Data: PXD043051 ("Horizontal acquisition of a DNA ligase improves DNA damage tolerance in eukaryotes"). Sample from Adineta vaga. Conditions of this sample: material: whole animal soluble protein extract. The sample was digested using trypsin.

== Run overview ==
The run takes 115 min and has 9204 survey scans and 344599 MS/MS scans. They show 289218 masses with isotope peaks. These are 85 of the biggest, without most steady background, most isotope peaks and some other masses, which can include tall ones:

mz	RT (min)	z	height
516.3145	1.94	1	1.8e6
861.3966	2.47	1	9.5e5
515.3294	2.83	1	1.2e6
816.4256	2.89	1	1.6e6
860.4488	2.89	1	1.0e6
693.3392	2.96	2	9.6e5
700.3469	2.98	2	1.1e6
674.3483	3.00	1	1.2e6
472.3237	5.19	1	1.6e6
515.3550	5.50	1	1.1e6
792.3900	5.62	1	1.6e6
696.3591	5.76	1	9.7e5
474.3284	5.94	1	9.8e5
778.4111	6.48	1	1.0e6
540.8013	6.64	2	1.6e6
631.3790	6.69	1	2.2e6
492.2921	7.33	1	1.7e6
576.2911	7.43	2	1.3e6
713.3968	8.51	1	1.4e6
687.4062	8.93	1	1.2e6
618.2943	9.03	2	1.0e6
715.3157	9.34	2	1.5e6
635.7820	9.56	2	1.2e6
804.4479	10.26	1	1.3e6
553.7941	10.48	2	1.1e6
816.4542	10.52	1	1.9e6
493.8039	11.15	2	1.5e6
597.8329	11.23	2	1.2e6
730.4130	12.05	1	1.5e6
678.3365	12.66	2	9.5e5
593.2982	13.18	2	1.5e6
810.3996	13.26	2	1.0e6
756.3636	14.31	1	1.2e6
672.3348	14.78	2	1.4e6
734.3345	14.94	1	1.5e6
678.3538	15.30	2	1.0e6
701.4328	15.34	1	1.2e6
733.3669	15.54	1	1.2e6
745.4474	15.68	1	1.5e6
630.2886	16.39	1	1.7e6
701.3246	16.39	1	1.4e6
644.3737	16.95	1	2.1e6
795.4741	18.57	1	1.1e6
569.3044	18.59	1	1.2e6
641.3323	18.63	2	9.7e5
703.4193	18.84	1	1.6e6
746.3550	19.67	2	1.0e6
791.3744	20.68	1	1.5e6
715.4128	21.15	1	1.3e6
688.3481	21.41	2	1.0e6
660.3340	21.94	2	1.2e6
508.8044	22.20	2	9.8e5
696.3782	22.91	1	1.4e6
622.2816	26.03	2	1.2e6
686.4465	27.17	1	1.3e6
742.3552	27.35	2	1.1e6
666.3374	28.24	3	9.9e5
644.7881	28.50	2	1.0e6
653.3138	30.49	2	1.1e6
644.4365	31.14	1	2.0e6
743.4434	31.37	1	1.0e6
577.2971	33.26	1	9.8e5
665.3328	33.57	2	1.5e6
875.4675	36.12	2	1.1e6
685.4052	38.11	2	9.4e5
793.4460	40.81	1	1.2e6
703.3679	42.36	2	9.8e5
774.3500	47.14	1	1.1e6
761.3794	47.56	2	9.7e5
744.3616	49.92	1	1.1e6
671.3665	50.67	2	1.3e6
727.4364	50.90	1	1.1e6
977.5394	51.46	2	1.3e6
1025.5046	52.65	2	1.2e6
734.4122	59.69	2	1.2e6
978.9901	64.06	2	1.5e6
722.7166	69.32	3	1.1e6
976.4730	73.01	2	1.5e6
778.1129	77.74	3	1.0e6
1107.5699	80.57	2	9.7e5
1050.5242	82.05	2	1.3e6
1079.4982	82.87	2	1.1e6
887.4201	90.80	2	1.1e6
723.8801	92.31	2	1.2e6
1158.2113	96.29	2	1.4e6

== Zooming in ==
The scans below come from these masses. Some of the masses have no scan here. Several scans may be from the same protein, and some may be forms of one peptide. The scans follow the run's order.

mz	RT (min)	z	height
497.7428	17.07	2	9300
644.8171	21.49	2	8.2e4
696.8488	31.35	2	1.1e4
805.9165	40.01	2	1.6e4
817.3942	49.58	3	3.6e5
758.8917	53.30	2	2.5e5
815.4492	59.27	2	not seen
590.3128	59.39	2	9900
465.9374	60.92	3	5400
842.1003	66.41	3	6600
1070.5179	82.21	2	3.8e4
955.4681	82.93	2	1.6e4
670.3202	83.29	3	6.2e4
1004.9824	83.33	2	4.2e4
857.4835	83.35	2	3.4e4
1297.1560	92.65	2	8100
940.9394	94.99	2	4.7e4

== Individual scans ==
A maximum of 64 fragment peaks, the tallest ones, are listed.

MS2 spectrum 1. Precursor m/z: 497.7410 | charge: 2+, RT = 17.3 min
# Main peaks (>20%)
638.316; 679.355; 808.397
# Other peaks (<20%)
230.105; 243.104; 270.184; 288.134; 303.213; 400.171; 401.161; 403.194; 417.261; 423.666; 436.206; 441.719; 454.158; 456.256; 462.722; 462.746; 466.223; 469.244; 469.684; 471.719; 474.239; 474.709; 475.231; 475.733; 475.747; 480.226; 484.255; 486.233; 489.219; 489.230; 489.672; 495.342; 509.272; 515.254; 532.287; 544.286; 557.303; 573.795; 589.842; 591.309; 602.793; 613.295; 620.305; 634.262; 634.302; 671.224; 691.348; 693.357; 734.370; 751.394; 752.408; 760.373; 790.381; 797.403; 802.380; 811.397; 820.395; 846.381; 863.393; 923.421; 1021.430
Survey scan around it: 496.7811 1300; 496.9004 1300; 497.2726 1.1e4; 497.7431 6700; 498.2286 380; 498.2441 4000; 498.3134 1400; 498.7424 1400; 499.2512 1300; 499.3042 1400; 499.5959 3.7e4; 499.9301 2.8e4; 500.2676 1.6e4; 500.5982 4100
Ions assigned: 303.213 y2 +KR; 417.261 y3 +N; 532.287 y4 +D; 679.355 y5 +F; 808.397 y6 +E; 515.254 y4-NH3; 790.381 y6-H2O; 288.134 a2; 489.230 precursor-NH3^2
Sequence: WEFDNKR, 90%

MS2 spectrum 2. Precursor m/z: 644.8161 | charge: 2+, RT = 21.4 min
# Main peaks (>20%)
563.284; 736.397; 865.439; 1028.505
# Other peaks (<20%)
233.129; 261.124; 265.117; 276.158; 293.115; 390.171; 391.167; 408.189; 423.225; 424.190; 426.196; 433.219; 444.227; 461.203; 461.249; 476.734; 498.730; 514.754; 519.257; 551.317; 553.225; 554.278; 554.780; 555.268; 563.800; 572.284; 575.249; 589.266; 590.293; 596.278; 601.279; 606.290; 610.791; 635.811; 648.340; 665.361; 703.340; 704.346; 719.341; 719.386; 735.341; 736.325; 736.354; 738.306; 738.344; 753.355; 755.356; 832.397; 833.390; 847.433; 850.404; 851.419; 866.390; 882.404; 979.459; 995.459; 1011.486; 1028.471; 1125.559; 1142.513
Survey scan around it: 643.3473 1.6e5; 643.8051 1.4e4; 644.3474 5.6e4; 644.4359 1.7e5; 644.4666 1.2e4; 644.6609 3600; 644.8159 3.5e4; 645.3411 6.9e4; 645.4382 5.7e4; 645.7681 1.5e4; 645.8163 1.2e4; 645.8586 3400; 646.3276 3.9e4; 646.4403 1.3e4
Ions assigned: 276.158 y2 +EK; 423.225 y3 +F; 551.317 y4 +K; 665.361 y5 +N; 736.397 y6 +A; 865.439 y7 +E; 433.219 y7^2; 1028.505 y8 +Y; 514.754 y8^2; 1125.559 y9 +P; 563.284 y9^2; 261.124 b2 +YP; 424.190 b3 +Y; 553.225 b4 +E; 738.306 b6 +AN; 866.390 b7 +K; 1142.513 b9 +FE; 648.340 y5-NH3; 847.433 y7-H2O; 1011.486 y8-NH3; 554.278 y9-H2O^2; 995.459 b8-H2O; 498.730 b8-NH3^2; 233.129 a2; 635.811 precursor-H2O^2; 461.203 int(PYEA); 461.249 int(ANKF); 519.257 int(NKFE); 575.249 int(PYEAN); 703.340 int(PYEANK); 554.780 y9-H2O^2 isotope
Sequence: YPYEANKFEK, 99%

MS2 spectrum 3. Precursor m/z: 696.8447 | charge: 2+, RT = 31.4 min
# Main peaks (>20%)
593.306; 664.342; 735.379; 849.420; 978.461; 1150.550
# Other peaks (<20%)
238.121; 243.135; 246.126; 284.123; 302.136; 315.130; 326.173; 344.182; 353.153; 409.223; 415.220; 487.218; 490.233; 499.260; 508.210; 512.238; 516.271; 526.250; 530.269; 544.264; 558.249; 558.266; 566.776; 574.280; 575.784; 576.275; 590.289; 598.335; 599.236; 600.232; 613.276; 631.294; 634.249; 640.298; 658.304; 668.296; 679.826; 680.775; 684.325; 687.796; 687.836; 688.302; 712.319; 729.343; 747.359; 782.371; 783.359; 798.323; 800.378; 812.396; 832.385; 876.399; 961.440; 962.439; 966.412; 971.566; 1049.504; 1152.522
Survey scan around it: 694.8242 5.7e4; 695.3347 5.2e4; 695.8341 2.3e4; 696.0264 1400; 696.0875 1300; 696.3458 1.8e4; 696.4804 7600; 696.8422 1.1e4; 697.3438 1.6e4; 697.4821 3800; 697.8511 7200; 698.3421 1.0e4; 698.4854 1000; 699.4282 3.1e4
Ions assigned: 409.223 y3 +SFR; 593.306 y5 +PS; 664.342 y6 +A; 735.379 y7 +A; 849.420 y8 +N; 978.461 y9 +E; 1049.504 y10 +A; 1150.550 y11 +T; 575.784 y11^2; 640.298 y12^2 +E; 243.135 b2 +LE; 344.182 b3 +T; 415.220 b4 +A; 544.264 b5 +E; 658.304 b6 +N; 729.343 b7 +A; 800.378 b8 +A; 576.275 y5-NH3; 832.385 y8-NH3; 961.440 y9-NH3; 566.776 y11-H2O^2; 631.294 y12-H2O^2; 326.173 b3-H2O; 526.250 b5-H2O; 712.319 b7-NH3; 782.371 b8-H2O; 783.359 b8-NH3; 516.271 a5; 687.836 precursor-H2O^2; 284.123 int(ETA-H2O); 302.136 int(ETA); 315.130 int(AEN)
Sequence: LETAENAAPSSFR, 99%

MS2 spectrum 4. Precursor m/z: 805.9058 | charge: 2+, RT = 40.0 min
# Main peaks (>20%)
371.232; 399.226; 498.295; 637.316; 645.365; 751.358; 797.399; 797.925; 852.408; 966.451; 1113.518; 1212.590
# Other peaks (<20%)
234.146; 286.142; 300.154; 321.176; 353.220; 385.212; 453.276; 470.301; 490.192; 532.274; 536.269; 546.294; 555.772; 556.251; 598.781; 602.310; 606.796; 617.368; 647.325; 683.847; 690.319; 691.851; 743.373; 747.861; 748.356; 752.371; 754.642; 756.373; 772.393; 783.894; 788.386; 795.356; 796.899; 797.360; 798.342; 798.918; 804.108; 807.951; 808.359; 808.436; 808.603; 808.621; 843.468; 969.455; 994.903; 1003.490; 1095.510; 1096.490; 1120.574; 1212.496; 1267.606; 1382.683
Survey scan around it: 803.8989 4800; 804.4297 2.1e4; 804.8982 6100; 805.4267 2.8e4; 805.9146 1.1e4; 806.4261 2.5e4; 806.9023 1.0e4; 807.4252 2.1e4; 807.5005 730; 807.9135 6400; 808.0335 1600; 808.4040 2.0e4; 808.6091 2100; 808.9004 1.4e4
Ions assigned: 234.146 y2 +SK; 321.176 y3 +S; 536.269 y5 +SQ; 637.316 y6 +T; 751.358 y7 +N; 852.408 y8 +T; 966.451 y9 +N; 1113.518 y10 +F; 1212.590 y11 +V; 606.796 y11^2; 1382.683 y13 +GL; 691.851 y13^2; 756.373 y14^2 +E; 286.142 b3 +VEG; 399.226 b4 +L; 498.295 b5 +V; 645.365 b6 +F; 1095.510 y10-H2O; 1096.490 y10-NH3; 747.861 y14-NH3^2; 371.232 a4; 470.301 a5; 617.368 a6; 796.899 precursor-H2O^2; 797.399 precursor-NH3^2; 300.154 int(EGL); 748.356 y14-NH3^2 isotope
Sequence: VEGLVFNTNTSQSSK, 99%

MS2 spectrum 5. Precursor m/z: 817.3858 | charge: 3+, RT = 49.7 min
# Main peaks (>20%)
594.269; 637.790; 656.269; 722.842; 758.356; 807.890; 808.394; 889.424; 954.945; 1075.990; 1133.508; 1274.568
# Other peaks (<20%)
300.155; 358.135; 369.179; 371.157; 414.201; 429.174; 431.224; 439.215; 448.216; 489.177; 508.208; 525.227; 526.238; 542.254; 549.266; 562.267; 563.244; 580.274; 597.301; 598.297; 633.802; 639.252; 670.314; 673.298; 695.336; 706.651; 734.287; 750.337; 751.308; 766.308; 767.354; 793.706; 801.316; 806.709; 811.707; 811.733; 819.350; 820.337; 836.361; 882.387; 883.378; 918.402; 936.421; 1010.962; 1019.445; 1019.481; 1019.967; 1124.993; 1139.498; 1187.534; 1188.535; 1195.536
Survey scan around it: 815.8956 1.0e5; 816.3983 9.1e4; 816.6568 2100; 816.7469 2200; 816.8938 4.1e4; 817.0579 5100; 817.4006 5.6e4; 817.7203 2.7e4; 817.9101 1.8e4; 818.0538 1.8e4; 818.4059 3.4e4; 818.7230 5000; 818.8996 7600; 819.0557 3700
Ions assigned: -
Sequence: unknown

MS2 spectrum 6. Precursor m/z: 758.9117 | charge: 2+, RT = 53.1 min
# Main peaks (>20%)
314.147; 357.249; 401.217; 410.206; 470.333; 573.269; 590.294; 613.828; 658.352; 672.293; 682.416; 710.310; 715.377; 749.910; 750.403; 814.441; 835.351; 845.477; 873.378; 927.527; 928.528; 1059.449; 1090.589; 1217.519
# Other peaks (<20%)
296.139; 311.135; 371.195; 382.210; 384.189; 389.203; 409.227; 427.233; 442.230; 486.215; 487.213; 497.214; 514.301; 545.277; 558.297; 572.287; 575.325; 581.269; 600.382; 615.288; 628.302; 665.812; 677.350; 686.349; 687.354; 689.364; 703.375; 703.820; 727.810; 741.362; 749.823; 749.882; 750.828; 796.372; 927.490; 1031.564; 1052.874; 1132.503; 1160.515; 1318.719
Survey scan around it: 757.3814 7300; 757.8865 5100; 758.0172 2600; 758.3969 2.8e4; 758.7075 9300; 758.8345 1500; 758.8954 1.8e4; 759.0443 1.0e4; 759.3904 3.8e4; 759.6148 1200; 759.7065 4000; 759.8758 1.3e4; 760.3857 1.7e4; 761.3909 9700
Ions assigned: 401.217 y3 +PER; 514.301 y4 +I; 658.352 y6 +GS; 715.377 y7 +G; 814.441 y8 +V; 927.527 y9 +L; 1090.589 y10 +Y; 314.147 b3 +QAN; 427.233 b4 +I; 590.294 b5 +Y; 703.375 b6 +L; 384.189 y3-NH3; 296.139 b3-H2O; 409.227 b4-H2O; 410.206 b4-NH3; 572.287 b5-H2O; 573.269 b5-NH3; 686.349 b6-NH3; 749.910 precursor-H2O^2; 750.403 precursor-NH3^2; 928.528 y9 isotope
Sequence: QANIYLVGGSIPER, 99%

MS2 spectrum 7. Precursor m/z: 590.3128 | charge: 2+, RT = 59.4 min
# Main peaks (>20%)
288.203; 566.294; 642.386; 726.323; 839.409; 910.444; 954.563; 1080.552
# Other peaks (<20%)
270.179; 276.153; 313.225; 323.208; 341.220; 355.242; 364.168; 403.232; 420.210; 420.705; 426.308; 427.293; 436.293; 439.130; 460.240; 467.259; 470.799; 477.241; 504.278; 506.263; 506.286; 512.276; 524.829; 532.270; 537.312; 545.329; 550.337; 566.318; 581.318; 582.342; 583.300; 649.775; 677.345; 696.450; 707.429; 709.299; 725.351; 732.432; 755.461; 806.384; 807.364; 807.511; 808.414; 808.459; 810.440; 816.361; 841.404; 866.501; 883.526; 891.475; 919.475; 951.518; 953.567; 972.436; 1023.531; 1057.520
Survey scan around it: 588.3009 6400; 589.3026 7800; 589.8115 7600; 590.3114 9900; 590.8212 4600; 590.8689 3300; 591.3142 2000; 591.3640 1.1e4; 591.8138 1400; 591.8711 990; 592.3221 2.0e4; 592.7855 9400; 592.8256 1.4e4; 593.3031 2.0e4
Ions assigned: 288.203 y2 +LR; 403.232 y3 +D; 566.294 y4 +Y; 726.323 y5 +C[Carbamidomethyl]; 839.409 y6 +I; 420.210 y6^2; 910.444 y7 +A; 1023.531 y8 +L; 512.276 y8^2; 1080.552 y9 +G; 270.179 b3 +VGL; 341.220 b4 +A; 709.299 y5-NH3; 532.270 y9-NH3^2; 323.208 b4-H2O; 436.293 b5-H2O; 313.225 a4; 581.318 precursor-H2O^2; 439.130 int(C[Carbamidomethyl]YD)
Sequence: VGLAIC[Carbamidomethyl]YDLR, 99%

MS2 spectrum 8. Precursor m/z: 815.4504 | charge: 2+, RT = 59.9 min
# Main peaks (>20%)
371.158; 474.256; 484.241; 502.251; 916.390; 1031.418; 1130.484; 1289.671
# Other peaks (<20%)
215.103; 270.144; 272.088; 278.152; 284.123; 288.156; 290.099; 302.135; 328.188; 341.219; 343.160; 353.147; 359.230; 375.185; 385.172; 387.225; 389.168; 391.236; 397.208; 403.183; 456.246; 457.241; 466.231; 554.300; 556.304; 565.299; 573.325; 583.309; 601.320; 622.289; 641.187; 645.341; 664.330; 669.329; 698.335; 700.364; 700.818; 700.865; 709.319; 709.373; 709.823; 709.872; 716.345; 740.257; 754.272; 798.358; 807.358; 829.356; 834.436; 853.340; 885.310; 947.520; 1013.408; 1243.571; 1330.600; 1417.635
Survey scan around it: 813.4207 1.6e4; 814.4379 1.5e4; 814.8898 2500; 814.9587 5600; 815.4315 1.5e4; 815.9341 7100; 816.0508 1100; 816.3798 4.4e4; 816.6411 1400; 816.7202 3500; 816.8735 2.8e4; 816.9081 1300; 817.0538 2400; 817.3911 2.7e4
Ions assigned: 573.325 y5; 328.188 b3 +VID; 502.251 b5 +SS; 716.345 b7 +DV; 457.241 y4-NH3; 556.304 y5-NH3; 700.364 y13-NH3^2; 397.208 b4-H2O; 484.241 b5-H2O; 698.335 b7-H2O; 474.256 a5; 700.865 y13-NH3^2 isotope
Sequence: VIDSSDVVIQVLDAR with an M+1 precursor, 30%

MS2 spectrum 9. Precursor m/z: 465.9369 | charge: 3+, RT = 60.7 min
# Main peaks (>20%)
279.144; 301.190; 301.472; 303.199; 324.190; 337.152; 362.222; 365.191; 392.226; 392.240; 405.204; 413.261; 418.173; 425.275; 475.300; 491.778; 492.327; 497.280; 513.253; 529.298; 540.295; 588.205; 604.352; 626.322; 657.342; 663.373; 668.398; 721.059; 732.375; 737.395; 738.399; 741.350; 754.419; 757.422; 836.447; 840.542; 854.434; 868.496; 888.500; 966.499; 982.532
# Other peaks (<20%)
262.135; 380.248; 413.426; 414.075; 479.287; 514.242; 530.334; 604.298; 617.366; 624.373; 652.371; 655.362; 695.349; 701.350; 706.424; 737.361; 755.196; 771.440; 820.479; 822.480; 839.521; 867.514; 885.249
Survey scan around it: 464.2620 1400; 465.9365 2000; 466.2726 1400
Ions assigned: 301.190 y3 +PGK; 529.298 y5 +DI; 757.422 y7 +DI; 492.327 b4; 754.419 b6 +FD; 867.514 b7 +I; 982.532 b8 +D; 491.778 b8^2; 624.373 y6-H2O; 362.222 b3-NH3; 475.300 b4-NH3; 737.395 b6-NH3; 839.521 a7
Sequence: KIHLFDIDIPGK, 98%

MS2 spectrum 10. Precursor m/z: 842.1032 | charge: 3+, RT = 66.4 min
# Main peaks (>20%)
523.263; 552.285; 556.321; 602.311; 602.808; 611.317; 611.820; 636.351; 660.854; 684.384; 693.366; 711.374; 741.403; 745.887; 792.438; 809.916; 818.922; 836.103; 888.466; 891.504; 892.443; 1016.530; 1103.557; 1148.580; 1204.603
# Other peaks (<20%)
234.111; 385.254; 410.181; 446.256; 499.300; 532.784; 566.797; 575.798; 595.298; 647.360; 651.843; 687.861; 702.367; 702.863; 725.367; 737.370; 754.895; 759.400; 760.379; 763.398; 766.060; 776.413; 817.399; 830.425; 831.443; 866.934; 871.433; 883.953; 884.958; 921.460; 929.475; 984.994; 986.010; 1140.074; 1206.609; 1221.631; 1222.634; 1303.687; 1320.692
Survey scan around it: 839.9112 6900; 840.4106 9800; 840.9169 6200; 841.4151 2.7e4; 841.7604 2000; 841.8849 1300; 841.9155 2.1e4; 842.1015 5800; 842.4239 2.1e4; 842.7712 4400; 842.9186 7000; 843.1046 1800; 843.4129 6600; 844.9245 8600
Ions assigned: -
Sequence: unknown

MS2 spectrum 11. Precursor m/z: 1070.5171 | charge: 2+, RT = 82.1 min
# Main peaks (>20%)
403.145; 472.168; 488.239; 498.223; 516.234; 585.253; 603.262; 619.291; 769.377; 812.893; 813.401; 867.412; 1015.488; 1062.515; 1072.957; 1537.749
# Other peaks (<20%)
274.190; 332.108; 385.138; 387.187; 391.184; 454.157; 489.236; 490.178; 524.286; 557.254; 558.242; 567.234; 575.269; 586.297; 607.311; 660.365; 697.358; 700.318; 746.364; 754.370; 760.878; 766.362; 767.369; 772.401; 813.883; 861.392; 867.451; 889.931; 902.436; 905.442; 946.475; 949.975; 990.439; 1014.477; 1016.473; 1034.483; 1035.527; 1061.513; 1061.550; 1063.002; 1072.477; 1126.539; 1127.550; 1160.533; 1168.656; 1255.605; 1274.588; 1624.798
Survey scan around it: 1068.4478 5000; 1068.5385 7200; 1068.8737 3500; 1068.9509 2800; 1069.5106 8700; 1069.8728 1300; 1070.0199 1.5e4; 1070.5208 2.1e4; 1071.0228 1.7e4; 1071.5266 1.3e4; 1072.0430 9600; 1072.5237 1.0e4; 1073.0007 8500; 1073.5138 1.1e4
Ions assigned: 391.184 y3 +DEK; 619.291 y5 +DI; 766.362 y6 +F; 867.412 y7 +T; 1014.477 y8 +F; 1127.550 y9 +L; 1255.605 y10 +Q; 1537.749 y13 +PGQ; 769.377 y13^2; 1624.798 y14 +S; 812.893 y14^2; 332.108 b3 +ESD; 403.145 b4 +A; 516.234 b5 +L; 603.262 b6 +S; 700.318 b7 +P; 1126.539 b11; 760.878 y13-NH3^2; 385.138 b4-H2O; 498.223 b5-H2O; 585.253 b6-H2O; 575.269 a6; 1061.513 precursor-H2O^2; 387.187 int(SDAL); 524.286 int(PGQQL); 813.401 y14^2 isotope
Sequence: ESDALSPGQQLFTFDIDEK, 99%

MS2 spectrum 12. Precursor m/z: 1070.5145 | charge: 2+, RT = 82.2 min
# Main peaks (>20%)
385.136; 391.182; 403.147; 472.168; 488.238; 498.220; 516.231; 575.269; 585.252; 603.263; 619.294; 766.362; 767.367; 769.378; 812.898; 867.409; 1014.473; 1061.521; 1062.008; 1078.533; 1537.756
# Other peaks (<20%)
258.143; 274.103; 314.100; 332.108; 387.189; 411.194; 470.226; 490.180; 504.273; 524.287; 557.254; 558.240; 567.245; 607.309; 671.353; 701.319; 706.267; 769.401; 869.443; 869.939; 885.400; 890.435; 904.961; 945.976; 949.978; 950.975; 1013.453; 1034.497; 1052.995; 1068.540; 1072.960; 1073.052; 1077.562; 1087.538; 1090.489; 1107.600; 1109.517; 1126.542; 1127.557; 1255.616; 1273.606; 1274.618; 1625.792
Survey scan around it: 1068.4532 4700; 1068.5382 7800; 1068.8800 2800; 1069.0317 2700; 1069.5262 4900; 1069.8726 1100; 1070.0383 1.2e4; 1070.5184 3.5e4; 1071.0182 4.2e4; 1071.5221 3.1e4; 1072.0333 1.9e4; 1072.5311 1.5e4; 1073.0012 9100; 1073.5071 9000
Same precursor as scan 11 and at about the same time. The peaks in common include scan 11's y6, y7, y8, y9, y10, y13, y13^2 and y14^2.
Ions assigned: 391.182 y3 +DEK; 504.273 y4 +I; 619.294 y5 +D; 766.362 y6 +F; 867.409 y7 +T; 1014.473 y8 +F; 1127.557 y9 +L; 1255.616 y10 +Q; 1537.756 y13 +PGQ; 769.378 y13^2; 812.898 y14^2 +S; 869.443 y15^2 +L; 904.961 y16^2 +A; 332.108 b3 +ESD; 403.147 b4 +A; 516.231 b5 +L; 603.263 b6 +S; 885.400 b9 +PGQ; 1013.453 b10 +Q; 1126.542 b11 +L; 1273.606 b12 +F; 258.143 y2-H2O; 314.100 b3-H2O; 385.136 b4-H2O; 498.220 b5-H2O; 585.252 b6-H2O; 1109.517 b11-NH3; 488.238 a5; 575.269 a6; 1062.008 precursor-NH3^2; 274.103 int(SDA); 387.189 int(SDAL); 524.287 int(PGQQL); 671.353 int(PGQQLF); 869.939 y15^2 isotope; 1274.618 b12 isotope
Sequence: ESDALSPGQQLFTFDIDEK, 99%

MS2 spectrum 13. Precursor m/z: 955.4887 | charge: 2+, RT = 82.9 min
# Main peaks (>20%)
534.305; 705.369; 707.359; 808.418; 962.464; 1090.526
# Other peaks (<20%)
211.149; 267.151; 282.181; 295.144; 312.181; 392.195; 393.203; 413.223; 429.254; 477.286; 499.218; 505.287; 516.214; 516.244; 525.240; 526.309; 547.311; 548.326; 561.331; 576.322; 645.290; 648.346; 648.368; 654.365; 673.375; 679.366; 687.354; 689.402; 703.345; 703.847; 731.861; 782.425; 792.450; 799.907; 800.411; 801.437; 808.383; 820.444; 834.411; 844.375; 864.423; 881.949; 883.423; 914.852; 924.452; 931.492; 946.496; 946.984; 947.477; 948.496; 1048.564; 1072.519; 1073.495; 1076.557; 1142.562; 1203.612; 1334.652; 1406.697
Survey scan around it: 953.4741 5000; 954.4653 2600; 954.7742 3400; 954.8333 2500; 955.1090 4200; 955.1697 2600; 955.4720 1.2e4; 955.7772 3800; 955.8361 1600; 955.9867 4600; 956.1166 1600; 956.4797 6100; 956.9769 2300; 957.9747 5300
Ions assigned: 534.305 y4; 648.346 y5 +N; 705.369 y6 +G; 834.411 y7 +E; 962.464 y8 +Q; 1090.526 y9 +Q; 1203.612 y10 +I; 1334.652 y11 +M; 703.345 y12^2 +A; 808.418 y14^2 +PL; 881.949 y15^2 +F; 295.144 b2 +FF; 392.195 b3 +P; 505.287 b4 +L; 576.322 b5 +A; 707.359 b6 +M; 820.444 b7 +I; 948.496 b8 +Q; 1076.557 b9 +Q; 1072.519 y9-H2O; 1073.495 y9-NH3; 799.907 y14-NH3^2; 267.151 a2; 477.286 a4; 548.326 a5; 679.366 a6; 792.450 a7; 1048.564 a9; 946.984 precursor-NH3^2; 282.181 int(PLA); 413.223 int(PLAM); 429.254 int(LAMI); 526.309 int(PLAMI); 654.365 int(PLAMIQ); 800.411 y14-NH3^2 isotope; 947.477 precursor-NH3^2 isotope
Sequence: FFPLAMIQQEGNPYVR, 99%

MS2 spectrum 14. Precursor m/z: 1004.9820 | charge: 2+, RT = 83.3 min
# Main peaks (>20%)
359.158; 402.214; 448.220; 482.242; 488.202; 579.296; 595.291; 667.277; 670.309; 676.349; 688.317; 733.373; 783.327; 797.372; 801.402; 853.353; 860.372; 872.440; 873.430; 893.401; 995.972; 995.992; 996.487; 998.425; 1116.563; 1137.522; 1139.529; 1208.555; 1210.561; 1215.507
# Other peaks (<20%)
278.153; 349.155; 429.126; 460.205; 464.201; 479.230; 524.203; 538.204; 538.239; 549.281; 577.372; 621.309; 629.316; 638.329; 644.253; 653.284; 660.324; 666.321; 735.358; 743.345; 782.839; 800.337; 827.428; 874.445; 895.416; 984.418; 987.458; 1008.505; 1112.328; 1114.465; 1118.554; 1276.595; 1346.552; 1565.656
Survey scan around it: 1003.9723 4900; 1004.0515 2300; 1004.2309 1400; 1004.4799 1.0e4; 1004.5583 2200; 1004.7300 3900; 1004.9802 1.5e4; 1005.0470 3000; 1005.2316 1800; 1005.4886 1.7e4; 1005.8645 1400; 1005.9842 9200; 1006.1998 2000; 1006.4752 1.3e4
Ions assigned: 278.153 y2 +MK; 482.242 y4 +GF; 579.296 y5 +P; 676.349 y6 +P; 733.373 y7 +G; 893.401 y8 +C[Carbamidomethyl]; 359.158 b3 +KDD; 488.202 b4 +E; 1116.563 b10; 1276.595 b11 +C[Carbamidomethyl]; 460.205 a4; 995.972 precursor-H2O^2
Sequence: KDDEGLLVM[Oxidation]VC[Carbamidomethyl]GPPGFMK, 90%

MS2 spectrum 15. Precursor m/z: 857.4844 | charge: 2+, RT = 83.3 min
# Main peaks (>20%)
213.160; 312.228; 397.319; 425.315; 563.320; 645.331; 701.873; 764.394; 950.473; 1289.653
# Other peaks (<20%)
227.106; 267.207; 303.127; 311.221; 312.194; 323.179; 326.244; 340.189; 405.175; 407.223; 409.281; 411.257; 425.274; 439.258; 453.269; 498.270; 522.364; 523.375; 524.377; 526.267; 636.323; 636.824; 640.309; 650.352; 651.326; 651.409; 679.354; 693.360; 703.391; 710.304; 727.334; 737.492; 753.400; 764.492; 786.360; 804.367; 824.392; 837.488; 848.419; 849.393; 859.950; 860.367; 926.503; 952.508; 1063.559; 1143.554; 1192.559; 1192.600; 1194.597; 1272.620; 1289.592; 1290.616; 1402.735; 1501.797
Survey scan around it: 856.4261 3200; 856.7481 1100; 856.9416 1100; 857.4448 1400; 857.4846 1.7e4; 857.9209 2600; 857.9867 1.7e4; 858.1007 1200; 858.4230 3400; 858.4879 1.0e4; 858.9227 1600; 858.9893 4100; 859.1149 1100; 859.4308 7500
Ions assigned: 563.320 y5; 650.352 y6 +S; 764.394 y7 +N; 950.473 y8 +W; 1063.559 y9 +I; 1192.600 y10 +E; 1289.653 y11 +P; 645.331 y11^2; 1402.735 y12 +L; 701.873 y12^2; 1501.797 y13 +V; 213.160 b2 +LV; 312.228 b3 +V; 425.315 b4 +L; 522.364 b5 +P; 651.409 b6 +E; 764.492 b7 +I; 1272.620 y11-NH3; 636.323 y11-H2O^2; 693.360 y12-NH3^2; 397.319 a4; 340.189 int(LPE); 405.175 int(SPYG); 409.281 int(VVLP); 439.258 int(VLPE); 453.269 int(LPEI); 526.267 int(PEIW); 640.309 int(PEIWN)
Sequence: LVVLPEIWNSPYGVK, 99%

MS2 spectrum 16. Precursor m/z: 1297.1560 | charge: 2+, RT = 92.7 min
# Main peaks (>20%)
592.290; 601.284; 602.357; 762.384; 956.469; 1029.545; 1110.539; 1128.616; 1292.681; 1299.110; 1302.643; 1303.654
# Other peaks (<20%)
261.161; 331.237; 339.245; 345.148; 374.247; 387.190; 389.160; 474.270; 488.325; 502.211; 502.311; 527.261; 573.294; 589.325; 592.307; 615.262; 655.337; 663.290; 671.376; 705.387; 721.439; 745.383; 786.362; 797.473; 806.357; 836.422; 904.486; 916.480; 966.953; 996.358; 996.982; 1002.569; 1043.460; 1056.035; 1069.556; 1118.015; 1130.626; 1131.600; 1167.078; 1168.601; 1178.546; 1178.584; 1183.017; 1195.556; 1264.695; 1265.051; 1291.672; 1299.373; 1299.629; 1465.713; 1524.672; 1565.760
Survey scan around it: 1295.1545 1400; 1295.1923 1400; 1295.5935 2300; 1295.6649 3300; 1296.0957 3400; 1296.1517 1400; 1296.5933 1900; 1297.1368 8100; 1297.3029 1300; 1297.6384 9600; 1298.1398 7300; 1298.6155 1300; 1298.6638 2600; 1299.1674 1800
Ions assigned: 1302.643 y12; 1465.713 y13 +Y; 916.480 y17^2; 1110.539 y20^2 +IDC[Carbamidomethyl]; 1167.078 y21^2 +L; 261.161 b2 +IF; 374.247 b3 +L; 602.357 b5 +ID; 762.384 b6 +C[Carbamidomethyl]; 1029.545 b9 +PGI; 1128.616 b10 +V; 1291.672 b11 +Y; 1303.654 y12 isotope
Sequence: IFLIDC[Carbamidomethyl]PGIVYPAEDSESDIVLK, 90%
Further peaks fit a co-eluting peptide: AEVSDVANAVLDNADC[Carbamidomethyl]IMLSGETAK, charge 2, m/z 1297.11; its peaks: 387.190 b4; 601.284 b6; 786.362 b8; 836.422 y8; 956.469 b10; 1069.556 b11; 1524.672 y14

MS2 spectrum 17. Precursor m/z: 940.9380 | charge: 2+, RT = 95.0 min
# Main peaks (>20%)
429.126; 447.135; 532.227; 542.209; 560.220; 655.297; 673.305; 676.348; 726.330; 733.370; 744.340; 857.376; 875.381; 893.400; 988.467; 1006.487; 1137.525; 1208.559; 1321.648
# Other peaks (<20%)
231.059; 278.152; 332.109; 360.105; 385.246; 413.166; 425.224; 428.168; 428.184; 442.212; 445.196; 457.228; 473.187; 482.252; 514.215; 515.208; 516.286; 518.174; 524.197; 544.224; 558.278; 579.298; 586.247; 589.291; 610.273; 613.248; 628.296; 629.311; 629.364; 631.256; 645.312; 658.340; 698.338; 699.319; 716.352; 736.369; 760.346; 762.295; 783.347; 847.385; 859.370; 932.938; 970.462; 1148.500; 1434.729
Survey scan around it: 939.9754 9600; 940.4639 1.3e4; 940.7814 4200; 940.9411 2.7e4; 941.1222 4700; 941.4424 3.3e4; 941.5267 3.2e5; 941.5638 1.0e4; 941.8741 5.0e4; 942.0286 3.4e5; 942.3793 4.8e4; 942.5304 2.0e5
Compared with scan 14, the neutral mass is about 128.09 Da lighter. Recurring here: that scan's y2, y4, y5, y6, y7 and y8. Shifted by that mass: scan 14's b4 to 360.105 (b3 here), b10 to 988.467 (b9 here), b11 to 1148.500 (b10 here).
Ions assigned: 278.152 y2 +MK; 425.224 y3 +F; 482.252 y4 +G; 579.298 y5 +P; 676.348 y6 +P; 733.370 y7 +G; 893.400 y8 +C[Carbamidomethyl]; 231.059 b2 +DD; 360.105 b3 +E; 988.467 b9; 1148.500 b10 +C[Carbamidomethyl]; 716.352 y7-NH3; 970.462 b9-H2O; 332.109 a3
Sequence: DDEGLLVM[Oxidation]VC[Carbamidomethyl]GPPGFMK, 98%

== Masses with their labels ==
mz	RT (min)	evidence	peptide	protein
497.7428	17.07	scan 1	WEFDNKR	Dynein heavy chain tail domain-containing protein (A0A813PK09)
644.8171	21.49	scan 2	YPYEANKFEK	NADH-cytochrome b5 reductase (A0A818X5S1)
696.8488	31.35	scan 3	LETAENAAPSSFR	Dynein heavy chain tail domain-containing protein (A0A813PK09)
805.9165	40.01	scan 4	VEGLVFNTNTSQSSK	Dynein heavy chain tail domain-containing protein (A0A813PK09)
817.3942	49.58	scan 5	unassigned	-
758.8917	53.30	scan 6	QANIYLVGGSIPER	omega-amidase (A0A813WZJ0)
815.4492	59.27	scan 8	VIDSSDVVIQVLDAR with an M+1 precursor (only a guess)	Nucleolar GTP-binding protein 2 (A0A815V639), if the peptide is right
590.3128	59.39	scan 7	VGLAIC[Carbamidomethyl]YDLR	omega-amidase (A0A813WZJ0)
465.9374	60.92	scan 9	KIHLFDIDIPGK	omega-amidase (A0A813WZJ0)
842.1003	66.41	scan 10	unassigned	-
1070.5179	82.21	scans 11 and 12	ESDALSPGQQLFTFDIDEK	a variant or close relative of omega-amidase (A0A813WZJ0)
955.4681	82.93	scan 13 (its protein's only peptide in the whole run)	FFPLAMIQQEGNPYVR	RING-type domain-containing protein (A0A820DV73) (rests on one peptide)
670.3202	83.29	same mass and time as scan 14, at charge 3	KDDEGLLVM[Oxidation]VC[Carbamidomethyl]GPPGFMK	NADH-cytochrome b5 reductase (A0A818X5S1)
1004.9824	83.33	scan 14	KDDEGLLVM[Oxidation]VC[Carbamidomethyl]GPPGFMK	NADH-cytochrome b5 reductase (A0A818X5S1)
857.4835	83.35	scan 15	LVVLPEIWNSPYGVK	omega-amidase (A0A813WZJ0)
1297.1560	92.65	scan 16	IFLIDC[Carbamidomethyl]PGIVYPAEDSESDIVLK	Nucleolar GTP-binding protein 2 (A0A815V639)
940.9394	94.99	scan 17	DDEGLLVM[Oxidation]VC[Carbamidomethyl]GPPGFMK	NADH-cytochrome b5 reductase (A0A818X5S1)

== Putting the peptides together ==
- Scans 1, 3 and 4: 3 peptides of Dynein heavy chain tail domain-containing protein (QVE165_LOCUS1786, A0A813PK09, Adineta steineri). These scans cover residues 389-401, 533-539 and 976-990 of its 1063 residues.
- Scans 2, 14 and 17: 3 peptides of NADH-cytochrome b5 reductase (JYZ213_LOCUS29959, A0A818X5S1, Adineta steineri). These scans cover residues 158-167 and 265-282 of its 314 residues.
- Scans 6, 7, 9, 11, 12 and 15: 5 peptides of omega-amidase (XAT740_LOCUS6085, A0A813WZJ0, Adineta ricciae) or of its close relatives.